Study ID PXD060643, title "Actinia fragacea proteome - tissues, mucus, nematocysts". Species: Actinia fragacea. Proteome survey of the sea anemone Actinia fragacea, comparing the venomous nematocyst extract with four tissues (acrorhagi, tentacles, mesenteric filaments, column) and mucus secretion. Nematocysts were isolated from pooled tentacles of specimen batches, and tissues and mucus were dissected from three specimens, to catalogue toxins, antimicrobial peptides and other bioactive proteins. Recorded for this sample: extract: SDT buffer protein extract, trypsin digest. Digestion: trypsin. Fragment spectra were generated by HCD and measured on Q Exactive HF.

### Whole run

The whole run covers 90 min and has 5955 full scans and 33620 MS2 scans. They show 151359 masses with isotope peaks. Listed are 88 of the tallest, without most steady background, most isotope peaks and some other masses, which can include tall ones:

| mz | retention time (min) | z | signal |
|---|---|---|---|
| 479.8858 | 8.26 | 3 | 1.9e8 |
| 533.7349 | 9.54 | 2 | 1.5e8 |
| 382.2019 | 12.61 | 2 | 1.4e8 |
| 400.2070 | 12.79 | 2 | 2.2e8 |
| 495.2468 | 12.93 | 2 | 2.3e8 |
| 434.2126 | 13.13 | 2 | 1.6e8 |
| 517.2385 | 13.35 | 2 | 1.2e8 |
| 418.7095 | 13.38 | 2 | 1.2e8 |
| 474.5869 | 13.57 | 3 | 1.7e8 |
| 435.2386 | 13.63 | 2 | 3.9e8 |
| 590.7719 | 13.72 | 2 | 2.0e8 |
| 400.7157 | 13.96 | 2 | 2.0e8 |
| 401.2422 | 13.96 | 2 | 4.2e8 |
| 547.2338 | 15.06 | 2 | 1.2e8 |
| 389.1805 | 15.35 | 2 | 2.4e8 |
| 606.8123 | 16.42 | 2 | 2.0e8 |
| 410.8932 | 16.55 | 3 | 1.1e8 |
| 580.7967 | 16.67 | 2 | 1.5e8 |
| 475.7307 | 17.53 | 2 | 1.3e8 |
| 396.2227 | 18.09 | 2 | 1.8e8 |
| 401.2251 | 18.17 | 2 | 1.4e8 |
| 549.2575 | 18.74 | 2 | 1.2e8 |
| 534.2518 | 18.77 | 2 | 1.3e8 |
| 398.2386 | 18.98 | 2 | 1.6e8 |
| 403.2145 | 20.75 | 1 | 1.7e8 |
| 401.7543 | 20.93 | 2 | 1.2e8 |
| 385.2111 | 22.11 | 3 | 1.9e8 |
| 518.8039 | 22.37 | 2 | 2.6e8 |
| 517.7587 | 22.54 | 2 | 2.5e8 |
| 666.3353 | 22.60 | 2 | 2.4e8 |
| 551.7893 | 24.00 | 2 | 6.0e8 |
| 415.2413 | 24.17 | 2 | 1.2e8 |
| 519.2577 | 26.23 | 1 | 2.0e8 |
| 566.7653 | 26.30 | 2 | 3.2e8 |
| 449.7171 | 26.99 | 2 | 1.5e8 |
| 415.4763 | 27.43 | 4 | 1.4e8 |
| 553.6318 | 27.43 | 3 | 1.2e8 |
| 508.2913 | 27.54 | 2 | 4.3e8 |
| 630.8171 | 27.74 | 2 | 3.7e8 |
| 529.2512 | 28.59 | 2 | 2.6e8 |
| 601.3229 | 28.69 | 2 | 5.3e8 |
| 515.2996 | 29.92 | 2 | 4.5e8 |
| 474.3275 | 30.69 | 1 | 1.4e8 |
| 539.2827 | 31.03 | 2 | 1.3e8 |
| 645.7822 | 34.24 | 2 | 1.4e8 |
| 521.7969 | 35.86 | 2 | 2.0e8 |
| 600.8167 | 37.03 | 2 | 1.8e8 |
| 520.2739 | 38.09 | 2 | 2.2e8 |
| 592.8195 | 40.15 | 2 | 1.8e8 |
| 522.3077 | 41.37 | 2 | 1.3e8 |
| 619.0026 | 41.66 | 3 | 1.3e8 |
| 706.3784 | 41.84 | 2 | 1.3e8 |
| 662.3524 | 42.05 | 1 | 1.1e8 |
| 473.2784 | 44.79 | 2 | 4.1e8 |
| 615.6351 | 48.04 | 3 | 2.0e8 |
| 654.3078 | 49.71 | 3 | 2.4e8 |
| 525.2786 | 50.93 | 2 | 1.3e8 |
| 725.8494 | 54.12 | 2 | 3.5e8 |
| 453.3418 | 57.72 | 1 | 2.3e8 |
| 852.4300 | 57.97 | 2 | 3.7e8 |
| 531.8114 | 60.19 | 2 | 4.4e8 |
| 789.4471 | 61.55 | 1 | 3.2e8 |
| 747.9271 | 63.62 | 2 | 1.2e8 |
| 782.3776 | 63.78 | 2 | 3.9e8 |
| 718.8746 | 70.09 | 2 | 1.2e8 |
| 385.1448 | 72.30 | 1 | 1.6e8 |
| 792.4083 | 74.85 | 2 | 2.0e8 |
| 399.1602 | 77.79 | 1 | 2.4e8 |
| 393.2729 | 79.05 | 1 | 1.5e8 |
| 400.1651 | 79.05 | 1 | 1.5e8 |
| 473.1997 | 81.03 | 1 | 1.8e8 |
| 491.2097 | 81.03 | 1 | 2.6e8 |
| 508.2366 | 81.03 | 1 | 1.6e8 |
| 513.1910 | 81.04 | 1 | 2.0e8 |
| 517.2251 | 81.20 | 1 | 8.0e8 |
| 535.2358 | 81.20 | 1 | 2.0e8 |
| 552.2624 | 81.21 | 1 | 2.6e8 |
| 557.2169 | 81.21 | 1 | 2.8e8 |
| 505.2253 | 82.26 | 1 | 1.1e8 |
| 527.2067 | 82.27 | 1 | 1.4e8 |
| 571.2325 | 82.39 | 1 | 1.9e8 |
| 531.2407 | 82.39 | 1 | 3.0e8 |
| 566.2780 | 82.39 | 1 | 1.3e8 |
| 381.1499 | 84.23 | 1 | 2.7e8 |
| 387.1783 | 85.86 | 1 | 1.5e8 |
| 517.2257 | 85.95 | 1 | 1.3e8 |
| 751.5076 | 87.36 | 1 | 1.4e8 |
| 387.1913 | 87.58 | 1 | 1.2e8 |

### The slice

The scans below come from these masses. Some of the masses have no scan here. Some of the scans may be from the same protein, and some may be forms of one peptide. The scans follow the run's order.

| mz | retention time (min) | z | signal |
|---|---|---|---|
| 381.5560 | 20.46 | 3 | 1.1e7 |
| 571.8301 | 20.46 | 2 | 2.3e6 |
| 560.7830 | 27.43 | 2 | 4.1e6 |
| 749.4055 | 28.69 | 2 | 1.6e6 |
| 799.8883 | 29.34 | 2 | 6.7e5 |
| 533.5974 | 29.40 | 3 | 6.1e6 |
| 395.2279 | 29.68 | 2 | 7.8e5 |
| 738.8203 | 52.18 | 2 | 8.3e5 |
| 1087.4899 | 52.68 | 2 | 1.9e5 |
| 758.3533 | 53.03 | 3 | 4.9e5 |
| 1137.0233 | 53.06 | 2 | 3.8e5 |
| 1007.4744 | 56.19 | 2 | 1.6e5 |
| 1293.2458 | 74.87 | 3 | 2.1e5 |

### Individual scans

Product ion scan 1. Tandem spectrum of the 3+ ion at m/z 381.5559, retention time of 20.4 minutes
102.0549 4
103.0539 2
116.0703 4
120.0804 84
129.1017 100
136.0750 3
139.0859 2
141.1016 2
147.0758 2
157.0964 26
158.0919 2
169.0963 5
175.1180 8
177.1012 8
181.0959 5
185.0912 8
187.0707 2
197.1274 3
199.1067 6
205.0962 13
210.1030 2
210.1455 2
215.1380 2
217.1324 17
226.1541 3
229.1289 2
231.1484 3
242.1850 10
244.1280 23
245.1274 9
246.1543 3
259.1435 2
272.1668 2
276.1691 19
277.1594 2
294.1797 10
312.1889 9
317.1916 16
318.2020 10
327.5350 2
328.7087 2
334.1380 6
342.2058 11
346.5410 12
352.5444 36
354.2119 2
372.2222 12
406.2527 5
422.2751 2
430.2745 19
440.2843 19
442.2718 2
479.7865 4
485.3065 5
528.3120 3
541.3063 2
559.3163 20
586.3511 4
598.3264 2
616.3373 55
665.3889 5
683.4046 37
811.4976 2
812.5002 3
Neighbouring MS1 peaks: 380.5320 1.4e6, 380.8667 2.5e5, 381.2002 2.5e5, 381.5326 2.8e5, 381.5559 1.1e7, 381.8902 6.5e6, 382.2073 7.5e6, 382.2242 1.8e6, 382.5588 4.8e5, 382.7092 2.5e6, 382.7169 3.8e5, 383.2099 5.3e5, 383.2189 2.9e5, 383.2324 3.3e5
Peptide: SPFKPTIKPAG 99%
Marked peaks:
- y2, 147.0758
- y3, 244.1280
- y4, 372.2222
- y5, 485.3065
- y6, 586.3511
- y7, 683.4046
- y7^2, 342.2058
- y8, 811.4976
- y8^2, 406.2527
- y9^2, 479.7865
- y10^2, 528.3120
- y10^3, 352.5444
- b2, 185.0912
- y4-18, 354.2119
- y7-18, 665.3889
- a2, 157.0964
- internal PTI-18, 294.1797
- internal PTI, 312.1889
- internal KPTI, 440.2843
- F immonium, 120.0804

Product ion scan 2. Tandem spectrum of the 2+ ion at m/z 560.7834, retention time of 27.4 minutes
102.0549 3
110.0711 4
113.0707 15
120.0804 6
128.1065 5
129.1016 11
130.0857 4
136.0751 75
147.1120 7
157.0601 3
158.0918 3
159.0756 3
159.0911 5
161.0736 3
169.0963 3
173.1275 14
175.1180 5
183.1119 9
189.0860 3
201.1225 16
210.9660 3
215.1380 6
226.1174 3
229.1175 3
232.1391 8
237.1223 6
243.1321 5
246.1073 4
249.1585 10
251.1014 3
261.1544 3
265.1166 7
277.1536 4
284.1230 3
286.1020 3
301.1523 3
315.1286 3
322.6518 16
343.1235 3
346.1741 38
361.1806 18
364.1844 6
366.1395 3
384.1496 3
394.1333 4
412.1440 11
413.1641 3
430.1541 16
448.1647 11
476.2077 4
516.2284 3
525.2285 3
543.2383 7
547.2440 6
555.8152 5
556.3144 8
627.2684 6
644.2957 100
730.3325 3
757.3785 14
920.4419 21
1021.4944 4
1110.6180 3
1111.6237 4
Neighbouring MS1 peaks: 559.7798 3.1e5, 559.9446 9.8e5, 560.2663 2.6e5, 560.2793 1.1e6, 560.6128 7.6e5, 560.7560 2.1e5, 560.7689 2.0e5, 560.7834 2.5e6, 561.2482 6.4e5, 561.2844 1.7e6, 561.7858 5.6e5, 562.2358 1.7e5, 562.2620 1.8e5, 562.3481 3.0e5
Peptide: VTYLPADEGR 99%
Marked peaks:
- y1, 175.1180
- y2, 232.1391
- y3, 361.1806
- y4, 476.2077
- y5, 547.2440
- y6, 644.2957
- y6^2, 322.6518
- y7, 757.3785
- y8, 920.4419
- y9, 1021.4944
- b2, 201.1225
- b3, 364.1844
- y1-17, 158.0918
- y6-17, 627.2684
- b2-18, 183.1119
- b3-18, 346.1741
- b5-18, 556.3144
- a2, 173.1275
- internal PA, 169.0963
- internal TY-28, 237.1223
- internal YL-28, 249.1585
- internal TY, 265.1166
- internal YL, 277.1536
- internal PAD, 284.1230
- internal PADE, 413.1641
- E immonium, 102.0549
- Y immonium, 136.0751

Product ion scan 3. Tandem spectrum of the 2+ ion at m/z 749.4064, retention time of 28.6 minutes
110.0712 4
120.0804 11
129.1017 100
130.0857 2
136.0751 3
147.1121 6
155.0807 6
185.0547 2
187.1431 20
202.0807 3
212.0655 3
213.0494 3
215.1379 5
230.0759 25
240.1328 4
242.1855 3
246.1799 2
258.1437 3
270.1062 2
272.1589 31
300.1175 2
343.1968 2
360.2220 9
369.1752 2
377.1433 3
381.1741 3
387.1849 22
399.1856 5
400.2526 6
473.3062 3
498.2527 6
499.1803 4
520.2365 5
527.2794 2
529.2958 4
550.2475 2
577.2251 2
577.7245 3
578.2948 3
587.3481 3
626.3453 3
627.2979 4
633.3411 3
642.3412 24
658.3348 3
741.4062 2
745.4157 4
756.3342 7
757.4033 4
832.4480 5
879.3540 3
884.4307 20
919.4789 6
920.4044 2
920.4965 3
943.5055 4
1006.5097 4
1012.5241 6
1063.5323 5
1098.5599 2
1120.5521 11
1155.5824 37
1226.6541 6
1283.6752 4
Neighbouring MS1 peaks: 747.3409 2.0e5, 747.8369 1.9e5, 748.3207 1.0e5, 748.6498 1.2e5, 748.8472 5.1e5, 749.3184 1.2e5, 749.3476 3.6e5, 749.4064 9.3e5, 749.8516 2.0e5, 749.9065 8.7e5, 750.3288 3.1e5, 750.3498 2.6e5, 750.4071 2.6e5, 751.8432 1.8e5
Peptide: TIKPDSVVEEKPGV 99%
Marked peaks:
- y3, 272.1589
- y4, 400.2526
- y5, 529.2958
- y6, 658.3348
- y7, 757.4033
- y9, 943.5055
- y11, 1155.5824
- y11^2, 578.2948
- y12, 1283.6752
- b2, 215.1379
- b6, 642.3412
- b7, 741.4062
- b10, 1098.5599
- b11, 1226.6541
- y12-18^2, 633.3411
- a2, 187.1431
- internal PDS, 300.1175
- internal EEK-18, 369.1752
- internal EEK, 387.1849
- internal PDSV, 399.1856
- internal PDSVV, 498.2527
- internal PDSVVE, 627.2979

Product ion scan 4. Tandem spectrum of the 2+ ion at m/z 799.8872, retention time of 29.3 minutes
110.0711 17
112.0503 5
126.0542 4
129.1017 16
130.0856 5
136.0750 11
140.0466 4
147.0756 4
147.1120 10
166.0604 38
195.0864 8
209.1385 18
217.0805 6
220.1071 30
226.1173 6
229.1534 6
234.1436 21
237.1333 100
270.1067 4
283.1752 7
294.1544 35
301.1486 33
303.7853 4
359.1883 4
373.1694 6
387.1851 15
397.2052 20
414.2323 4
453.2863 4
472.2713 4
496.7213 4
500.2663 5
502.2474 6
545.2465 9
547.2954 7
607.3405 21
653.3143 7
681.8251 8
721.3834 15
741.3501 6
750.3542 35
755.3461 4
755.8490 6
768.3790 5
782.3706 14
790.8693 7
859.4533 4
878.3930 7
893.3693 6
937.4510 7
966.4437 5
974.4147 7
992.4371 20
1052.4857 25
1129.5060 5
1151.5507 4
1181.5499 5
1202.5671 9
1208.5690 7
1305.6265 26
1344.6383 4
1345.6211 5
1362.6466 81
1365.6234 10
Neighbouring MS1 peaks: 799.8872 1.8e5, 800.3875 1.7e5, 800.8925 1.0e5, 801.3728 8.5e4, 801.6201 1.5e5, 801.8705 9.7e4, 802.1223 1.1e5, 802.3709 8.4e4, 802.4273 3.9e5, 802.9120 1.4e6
Peptide: VHGPGVDTDNPLYSK 90%
Marked peaks:
- y1, 147.1120
- y2, 234.1436
- y3, 397.2052
- y5, 607.3405
- y6, 721.3834
- y8, 937.4510
- y9, 1052.4857
- y10, 1151.5507
- y11, 1208.5690
- y12, 1305.6265
- y12^2, 653.3143
- y13, 1362.6466
- y13^2, 681.8251
- y14^2, 750.3542
- b2, 237.1333
- b3, 294.1544
- b6, 547.2954
- b9, 878.3930
- b10, 992.4371
- b10^2, 496.7213
- b11^2, 545.2465
- b12, 1202.5671
- b13, 1365.6234
- y1-18, 129.1017
- y1-17, 130.0856
- y13-18, 1344.6383
- y13-17, 1345.6211
- y14-18^2, 741.3501
- a2, 209.1385
- internal HG, 195.0864
- internal DT, 217.0805
- internal GVDT, 373.1694
- H immonium, 110.0711
- Y immonium, 136.0750

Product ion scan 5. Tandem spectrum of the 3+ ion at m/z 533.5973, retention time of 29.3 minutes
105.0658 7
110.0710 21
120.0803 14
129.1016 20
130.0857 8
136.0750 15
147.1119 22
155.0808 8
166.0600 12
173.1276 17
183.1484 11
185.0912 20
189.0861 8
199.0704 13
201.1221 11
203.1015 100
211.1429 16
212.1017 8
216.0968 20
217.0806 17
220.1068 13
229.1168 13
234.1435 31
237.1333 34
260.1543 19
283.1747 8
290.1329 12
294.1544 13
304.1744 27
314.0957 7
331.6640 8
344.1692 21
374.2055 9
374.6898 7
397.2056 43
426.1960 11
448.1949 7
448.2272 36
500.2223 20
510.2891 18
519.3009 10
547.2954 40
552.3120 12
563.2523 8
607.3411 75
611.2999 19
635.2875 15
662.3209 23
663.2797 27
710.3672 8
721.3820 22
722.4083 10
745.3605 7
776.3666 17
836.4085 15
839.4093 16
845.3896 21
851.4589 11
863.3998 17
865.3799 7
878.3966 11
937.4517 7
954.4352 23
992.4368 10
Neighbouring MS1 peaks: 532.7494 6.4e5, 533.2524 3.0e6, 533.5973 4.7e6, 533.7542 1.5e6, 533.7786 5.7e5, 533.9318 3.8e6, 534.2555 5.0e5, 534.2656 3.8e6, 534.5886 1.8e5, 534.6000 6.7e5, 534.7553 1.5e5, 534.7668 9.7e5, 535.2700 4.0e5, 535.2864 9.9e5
Same neutral mass as scan 4, at another charge and at about the same time. The peaks in common include that scan's b9, b10, y1, y2, y3, y5, y6 and y8.
Peptide: VHGPGVDTDNPLYSK 99%
Marked peaks:
- y1, 147.1119
- y2, 234.1435
- y3, 397.2056
- y4, 510.2891
- y5, 607.3411
- y5^2, 304.1744
- y6, 721.3820
- y7, 836.4085
- y8, 937.4517
- b2, 237.1333
- b3, 294.1544
- b5, 448.2272
- b6, 547.2954
- b7, 662.3209
- b7^2, 331.6640
- b9, 878.3966
- b10, 992.4368
- y1-18, 129.1016
- y1-17, 130.0857
- b8-18, 745.3605
- a6, 519.3009
- internal GP, 155.0808
- internal PL-28, 183.1484
- internal DT-28, 189.0861
- internal DT-18, 199.0704
- internal PL, 211.1429
- internal NP, 212.1017
- internal DT, 217.0806
- internal PLY, 374.2055
- H immonium, 110.0710
- Y immonium, 136.0750

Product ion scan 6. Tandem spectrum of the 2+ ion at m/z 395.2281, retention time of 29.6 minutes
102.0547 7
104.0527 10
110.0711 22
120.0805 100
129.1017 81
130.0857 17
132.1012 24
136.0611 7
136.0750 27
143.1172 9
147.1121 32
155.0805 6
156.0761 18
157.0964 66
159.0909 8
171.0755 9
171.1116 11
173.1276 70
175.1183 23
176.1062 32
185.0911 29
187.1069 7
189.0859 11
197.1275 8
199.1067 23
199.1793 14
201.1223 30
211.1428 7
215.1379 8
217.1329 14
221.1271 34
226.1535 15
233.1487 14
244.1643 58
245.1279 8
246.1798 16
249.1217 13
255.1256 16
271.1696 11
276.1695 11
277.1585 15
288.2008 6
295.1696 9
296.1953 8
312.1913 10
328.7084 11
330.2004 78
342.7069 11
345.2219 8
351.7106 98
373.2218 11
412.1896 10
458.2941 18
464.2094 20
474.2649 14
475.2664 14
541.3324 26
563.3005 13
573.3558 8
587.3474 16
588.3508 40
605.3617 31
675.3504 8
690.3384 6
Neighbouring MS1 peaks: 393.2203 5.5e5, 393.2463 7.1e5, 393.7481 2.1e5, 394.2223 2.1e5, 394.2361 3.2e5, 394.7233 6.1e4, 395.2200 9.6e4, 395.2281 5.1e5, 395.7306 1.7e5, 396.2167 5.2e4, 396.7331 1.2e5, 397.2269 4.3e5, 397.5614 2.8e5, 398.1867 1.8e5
Relative to scan 1, this peptide measures about 353.20 Da lighter. The peaks in common include that scan's b2. Shifted by that mass, divided by the ion's charge: scan 1's y5 to 132.1012 (y1 here), y6 to 233.1487 (y2 here), y7 to 330.2004 (y3 here), y8 to 458.2941 (y4 here), y10^2 to 351.7106 (y6^2 here).
Peptide: SPFKPTI 99%
Marked peaks:
- y1, 132.1012
- y2, 233.1487
- y3, 330.2004
- y4, 458.2941
- y5, 605.3617
- y6^2, 351.7106
- b2, 185.0911
- y2-18, 215.1379
- y3-18, 312.1913
- y5-18, 587.3474
- y6-18^2, 342.7069
- a2, 157.0964
- internal PFK, 373.2218
- internal FKPT, 474.2649
- F immonium, 120.0805

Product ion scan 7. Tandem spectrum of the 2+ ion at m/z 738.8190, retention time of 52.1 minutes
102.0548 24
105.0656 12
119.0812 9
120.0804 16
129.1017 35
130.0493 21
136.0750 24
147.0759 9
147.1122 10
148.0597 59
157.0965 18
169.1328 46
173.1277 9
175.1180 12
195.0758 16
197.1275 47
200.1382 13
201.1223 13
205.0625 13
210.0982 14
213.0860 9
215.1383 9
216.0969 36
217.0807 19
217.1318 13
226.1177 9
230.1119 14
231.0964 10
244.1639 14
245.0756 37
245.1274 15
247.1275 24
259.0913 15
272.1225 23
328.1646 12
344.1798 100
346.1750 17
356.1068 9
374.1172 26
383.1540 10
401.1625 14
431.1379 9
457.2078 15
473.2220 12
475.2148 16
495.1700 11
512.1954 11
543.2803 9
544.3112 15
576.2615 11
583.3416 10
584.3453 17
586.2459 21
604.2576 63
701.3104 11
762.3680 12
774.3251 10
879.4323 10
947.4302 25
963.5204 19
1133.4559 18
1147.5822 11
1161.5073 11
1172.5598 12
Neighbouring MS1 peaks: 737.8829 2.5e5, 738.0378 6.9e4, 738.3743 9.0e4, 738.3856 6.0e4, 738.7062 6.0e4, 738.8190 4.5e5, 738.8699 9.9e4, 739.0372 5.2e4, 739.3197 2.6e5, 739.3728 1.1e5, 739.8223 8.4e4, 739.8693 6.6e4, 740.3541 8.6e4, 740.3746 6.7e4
Peptide: GVDEEPFTEEPVE 99%
Marked peaks:
- y1, 148.0597
- y2, 247.1275
- y3, 344.1798
- y4, 473.2220
- y8, 947.4302
- b2, 157.0965
- b3, 272.1225
- b4, 401.1625
- b7, 774.3251
- b10, 1133.4559
- y1-18, 130.0493
- b4-18, 383.1540
- b5-18, 512.1954
- a2, 129.1017
- internal PFT-18, 328.1646
- internal PFT, 346.1750
- internal DEE-18, 356.1068
- internal DEE, 374.1172
- internal EPFT, 475.2148
- internal PFTEE, 604.2576
- internal PFTEEP, 701.3104
- E immonium, 102.0548
- F immonium, 120.0804

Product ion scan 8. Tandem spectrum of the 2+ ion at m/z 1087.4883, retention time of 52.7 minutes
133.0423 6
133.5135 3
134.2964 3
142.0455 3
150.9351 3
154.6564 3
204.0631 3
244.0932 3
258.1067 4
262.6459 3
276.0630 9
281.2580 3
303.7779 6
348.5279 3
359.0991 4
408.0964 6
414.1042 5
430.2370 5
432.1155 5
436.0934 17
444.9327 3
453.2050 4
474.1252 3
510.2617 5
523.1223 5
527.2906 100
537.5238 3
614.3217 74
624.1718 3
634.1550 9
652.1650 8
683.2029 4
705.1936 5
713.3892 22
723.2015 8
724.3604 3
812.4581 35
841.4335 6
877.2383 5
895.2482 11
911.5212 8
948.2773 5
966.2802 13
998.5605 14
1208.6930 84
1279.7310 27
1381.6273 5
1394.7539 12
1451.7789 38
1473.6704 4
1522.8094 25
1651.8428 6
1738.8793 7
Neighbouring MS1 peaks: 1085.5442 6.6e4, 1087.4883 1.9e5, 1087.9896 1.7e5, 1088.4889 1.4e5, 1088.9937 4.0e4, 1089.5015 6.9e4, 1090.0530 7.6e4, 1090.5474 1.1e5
Peptide: C(cam)DC(cam)SEAGDAPLSVVVSPPTGR 99%
Marked peaks:
- y4, 430.2370
- y5, 527.2906
- y6, 614.3217
- y7, 713.3892
- y8, 812.4581
- y9, 911.5212
- y10, 998.5605
- y12, 1208.6930
- y13, 1279.7310
- y14, 1394.7539
- y15, 1451.7789
- y16, 1522.8094
- y17, 1651.8428
- y18, 1738.8793
- b2, 276.0630
- b3, 436.0934
- b4, 523.1223
- b5, 652.1650
- b6, 723.2015
- b8, 895.2482
- b9, 966.2802
- y5-17, 510.2617
- b5-18, 634.1550
- b6-18, 705.1936
- b8-18, 877.2383
- b9-18, 948.2773
- a1, 133.0423
- a3, 408.0964
- a5, 624.1718
- internal AGD, 244.0932
- internal EAG, 258.1067

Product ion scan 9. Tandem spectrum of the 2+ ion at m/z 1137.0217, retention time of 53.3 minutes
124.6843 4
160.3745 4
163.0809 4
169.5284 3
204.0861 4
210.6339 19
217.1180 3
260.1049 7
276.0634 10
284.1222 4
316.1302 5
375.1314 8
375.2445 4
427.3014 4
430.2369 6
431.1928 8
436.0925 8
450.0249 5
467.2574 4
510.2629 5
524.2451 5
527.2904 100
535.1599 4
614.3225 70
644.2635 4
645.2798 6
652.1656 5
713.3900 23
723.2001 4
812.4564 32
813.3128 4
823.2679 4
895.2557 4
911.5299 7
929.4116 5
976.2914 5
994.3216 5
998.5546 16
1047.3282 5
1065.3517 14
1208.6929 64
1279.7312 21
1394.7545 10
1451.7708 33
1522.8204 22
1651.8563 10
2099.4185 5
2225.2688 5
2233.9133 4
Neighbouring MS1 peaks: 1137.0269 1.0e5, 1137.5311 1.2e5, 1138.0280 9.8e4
Compared with scan 8, this peptide measures about 99.07 Da heavier. The peaks in common include scan 8's y9, y10, y12, y13, y14, y15, y16 and y17. Moved by the same mass: that scan's b2 to 375.1314 (b3 here), b3 to 535.1599 (b4 here), b8 to 994.3216 (b9 here), b9 to 1065.3517 (b10 here).
Peptide: VC(cam)DC(cam)SEAGDAPLSVVVSPPTGR 99%
Marked peaks:
- y4, 430.2369
- y5, 527.2904
- y6, 614.3225
- y7, 713.3900
- y8, 812.4564
- y9, 911.5299
- y10, 998.5546
- y12, 1208.6929
- y13, 1279.7312
- y14, 1394.7545
- y15, 1451.7708
- y16, 1522.8204
- y17, 1651.8563
- b2, 260.1049
- b3, 375.1314
- b4, 535.1599
- b9, 994.3216
- b10, 1065.3517
- y5-17, 510.2629
- internal C(cam)D, 276.0634
- internal DAP, 284.1222
- internal C(cam)DC(cam), 436.0925

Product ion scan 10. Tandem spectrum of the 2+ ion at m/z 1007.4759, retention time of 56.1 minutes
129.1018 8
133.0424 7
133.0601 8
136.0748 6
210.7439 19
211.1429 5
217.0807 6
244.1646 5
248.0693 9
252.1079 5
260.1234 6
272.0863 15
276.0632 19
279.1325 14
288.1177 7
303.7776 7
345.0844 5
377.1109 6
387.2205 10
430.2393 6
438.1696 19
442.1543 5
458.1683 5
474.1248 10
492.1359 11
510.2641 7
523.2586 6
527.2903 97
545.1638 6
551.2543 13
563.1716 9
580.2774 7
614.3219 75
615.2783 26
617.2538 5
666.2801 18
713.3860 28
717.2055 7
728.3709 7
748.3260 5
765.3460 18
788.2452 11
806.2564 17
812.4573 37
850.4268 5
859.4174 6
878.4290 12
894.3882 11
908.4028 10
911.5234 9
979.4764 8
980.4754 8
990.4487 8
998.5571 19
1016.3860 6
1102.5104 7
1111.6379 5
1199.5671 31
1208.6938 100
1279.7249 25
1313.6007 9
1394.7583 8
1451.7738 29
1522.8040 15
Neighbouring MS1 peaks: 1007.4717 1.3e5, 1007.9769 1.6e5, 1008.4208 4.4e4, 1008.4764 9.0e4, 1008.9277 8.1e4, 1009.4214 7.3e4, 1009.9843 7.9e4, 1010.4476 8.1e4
Relative to scan 8, the neutral mass is about 160.02 Da lighter. The peaks in common include that scan's y8, y9, y10, y12, y13, y14, y15 and y16. Moved by the same mass: that scan's b3 to 276.0632 (b2 here), b5 to 492.1359 (b4 here), b6 to 563.1716 (b5 here), b9 to 806.2564 (b8 here).
Peptide: DC(cam)SEAGDAPLSVVVSPPTGR 99%
Marked peaks:
- y4, 430.2393
- y5, 527.2903
- y6, 614.3219
- y7, 713.3860
- y8, 812.4573
- y9, 911.5234
- y10, 998.5571
- y11, 1111.6379
- y12, 1208.6938
- y13, 1279.7249
- y14, 1394.7583
- y15, 1451.7738
- y16, 1522.8040
- b2, 276.0632
- b4, 492.1359
- b5, 563.1716
- b8, 806.2564
- b10, 1016.3860
- y5-17, 510.2641
- b3-18, 345.0844
- b4-18, 474.1248
- b5-18, 545.1638
- b7-18, 717.2055
- b8-18, 788.2452
- a2, 248.0693
- internal PL, 211.1429
- internal SE, 217.0807
- internal SEA, 288.1177
- internal C(cam)SE, 377.1109
- C(cam) immonium, 133.0424

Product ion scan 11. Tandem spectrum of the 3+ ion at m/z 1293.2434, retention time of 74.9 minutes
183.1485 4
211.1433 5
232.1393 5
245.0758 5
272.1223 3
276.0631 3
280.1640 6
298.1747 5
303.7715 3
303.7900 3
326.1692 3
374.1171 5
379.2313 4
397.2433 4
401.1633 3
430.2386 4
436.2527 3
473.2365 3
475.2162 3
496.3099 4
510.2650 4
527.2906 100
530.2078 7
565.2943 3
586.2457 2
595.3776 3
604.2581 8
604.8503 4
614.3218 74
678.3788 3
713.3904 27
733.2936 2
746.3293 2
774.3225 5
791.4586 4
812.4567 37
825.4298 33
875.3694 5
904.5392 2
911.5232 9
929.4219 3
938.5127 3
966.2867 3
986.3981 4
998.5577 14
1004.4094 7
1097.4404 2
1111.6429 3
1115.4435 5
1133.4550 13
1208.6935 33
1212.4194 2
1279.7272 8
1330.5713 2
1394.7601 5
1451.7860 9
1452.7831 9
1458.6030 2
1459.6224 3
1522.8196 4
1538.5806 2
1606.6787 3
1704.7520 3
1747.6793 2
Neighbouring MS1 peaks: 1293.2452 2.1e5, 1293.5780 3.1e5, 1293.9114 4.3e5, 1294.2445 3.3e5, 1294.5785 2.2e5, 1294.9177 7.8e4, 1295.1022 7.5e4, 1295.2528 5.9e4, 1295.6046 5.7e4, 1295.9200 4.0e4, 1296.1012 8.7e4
Relative to scan 9, the neutral mass is about 1604.68 Da heavier. Recurring here: scan 9's y8, y9, y10, y12, y13, y14, y15 and y16.
Peptide: GVDEEPFTEEPVEFVC(cam)DC(cam)SEAGDAPLSVVVSPPTGR 99%
Marked peaks:
- y2, 232.1393
- y4, 430.2386
- y5, 527.2906
- y6, 614.3218
- y7, 713.3904
- y8, 812.4567
- y9, 911.5232
- y10, 998.5577
- y11, 1111.6429
- y12, 1208.6935
- y12^2, 604.8503
- y13, 1279.7272
- y14, 1394.7601
- y15, 1451.7860
- y16, 1522.8196
- b3, 272.1223
- b4, 401.1633
- b5, 530.2078
- b7, 774.3225
- b8, 875.3694
- b9, 1004.4094
- b10, 1133.4550
- b15, 1704.7520
- y5-17, 510.2650
- b9-18, 986.3981
- b10-18, 1115.4435
- a7, 746.3293
- internal PL-28, 183.1485
- internal PL, 211.1433
- internal DE, 245.0758
- internal C(cam)D, 276.0631
- internal PLS-18, 280.1640
- internal PLS, 298.1747
- internal EPV, 326.1692
- internal DEE, 374.1171
- internal PLSV, 397.2433
- internal PVEF, 473.2365
- internal EPFT, 475.2162
- internal PLSVV, 496.3099
- internal PLSVVV, 595.3776
- internal PFTEE, 604.2581
- y15+i, 1452.7831

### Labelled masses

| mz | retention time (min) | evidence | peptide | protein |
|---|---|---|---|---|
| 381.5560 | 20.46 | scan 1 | SPFKPTIKPAG | Filamin-A-like (A0A6P8IWE9) |
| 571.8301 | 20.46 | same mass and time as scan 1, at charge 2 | SPFKPTIKPAG | Filamin-A-like (A0A6P8IWE9) |
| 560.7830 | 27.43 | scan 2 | VTYLPADEGR | Filamin-A-like (A0A6P8IWE9) |
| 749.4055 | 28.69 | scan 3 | TIKPDSVVEEKPGV | Filamin-A-like (A0A6P8IWE9) |
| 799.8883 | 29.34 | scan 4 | VHGPGVDTDNPLYSK | Filamin-A-like (A0A6P8IWE9) |
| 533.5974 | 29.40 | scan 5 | VHGPGVDTDNPLYSK | Filamin-A-like (A0A6P8IWE9) |
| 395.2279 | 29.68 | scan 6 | SPFKPTI | Filamin-A-like (A0A6P8IWE9) |
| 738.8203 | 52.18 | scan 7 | GVDEEPFTEEPVE | Filamin-A-like (A0A6P8IWE9) |
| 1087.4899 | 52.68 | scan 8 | C(cam)DC(cam)SEAGDAPLSVVVSPPTGR | Filamin-A-like (A0A6P8IWE9) |
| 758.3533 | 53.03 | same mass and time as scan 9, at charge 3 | VC(cam)DC(cam)SEAGDAPLSVVVSPPTGR | Filamin-A-like (A0A6P8IWE9) |
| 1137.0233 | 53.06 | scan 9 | VC(cam)DC(cam)SEAGDAPLSVVVSPPTGR | Filamin-A-like (A0A6P8IWE9) |
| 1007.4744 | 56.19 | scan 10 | DC(cam)SEAGDAPLSVVVSPPTGR | Filamin-A-like (A0A6P8IWE9) |
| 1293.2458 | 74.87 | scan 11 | GVDEEPFTEEPVEFVC(cam)DC(cam)SEAGDAPLSVVVSPPTGR | Filamin-A-like (A0A6P8IWE9) |

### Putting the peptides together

- Scans 1, 2, 3, 4, 5, 6, 7, 8, 9, 10 and 11: 10 peptides of Filamin-A-like (LOC116305872, A0A6P8IWE9, Actinia tenebrosa). These scans cover residues 1231-1245, 1273-1286, 1289-1298, 1334-1369 and 1409-1419 of its 2923 residues.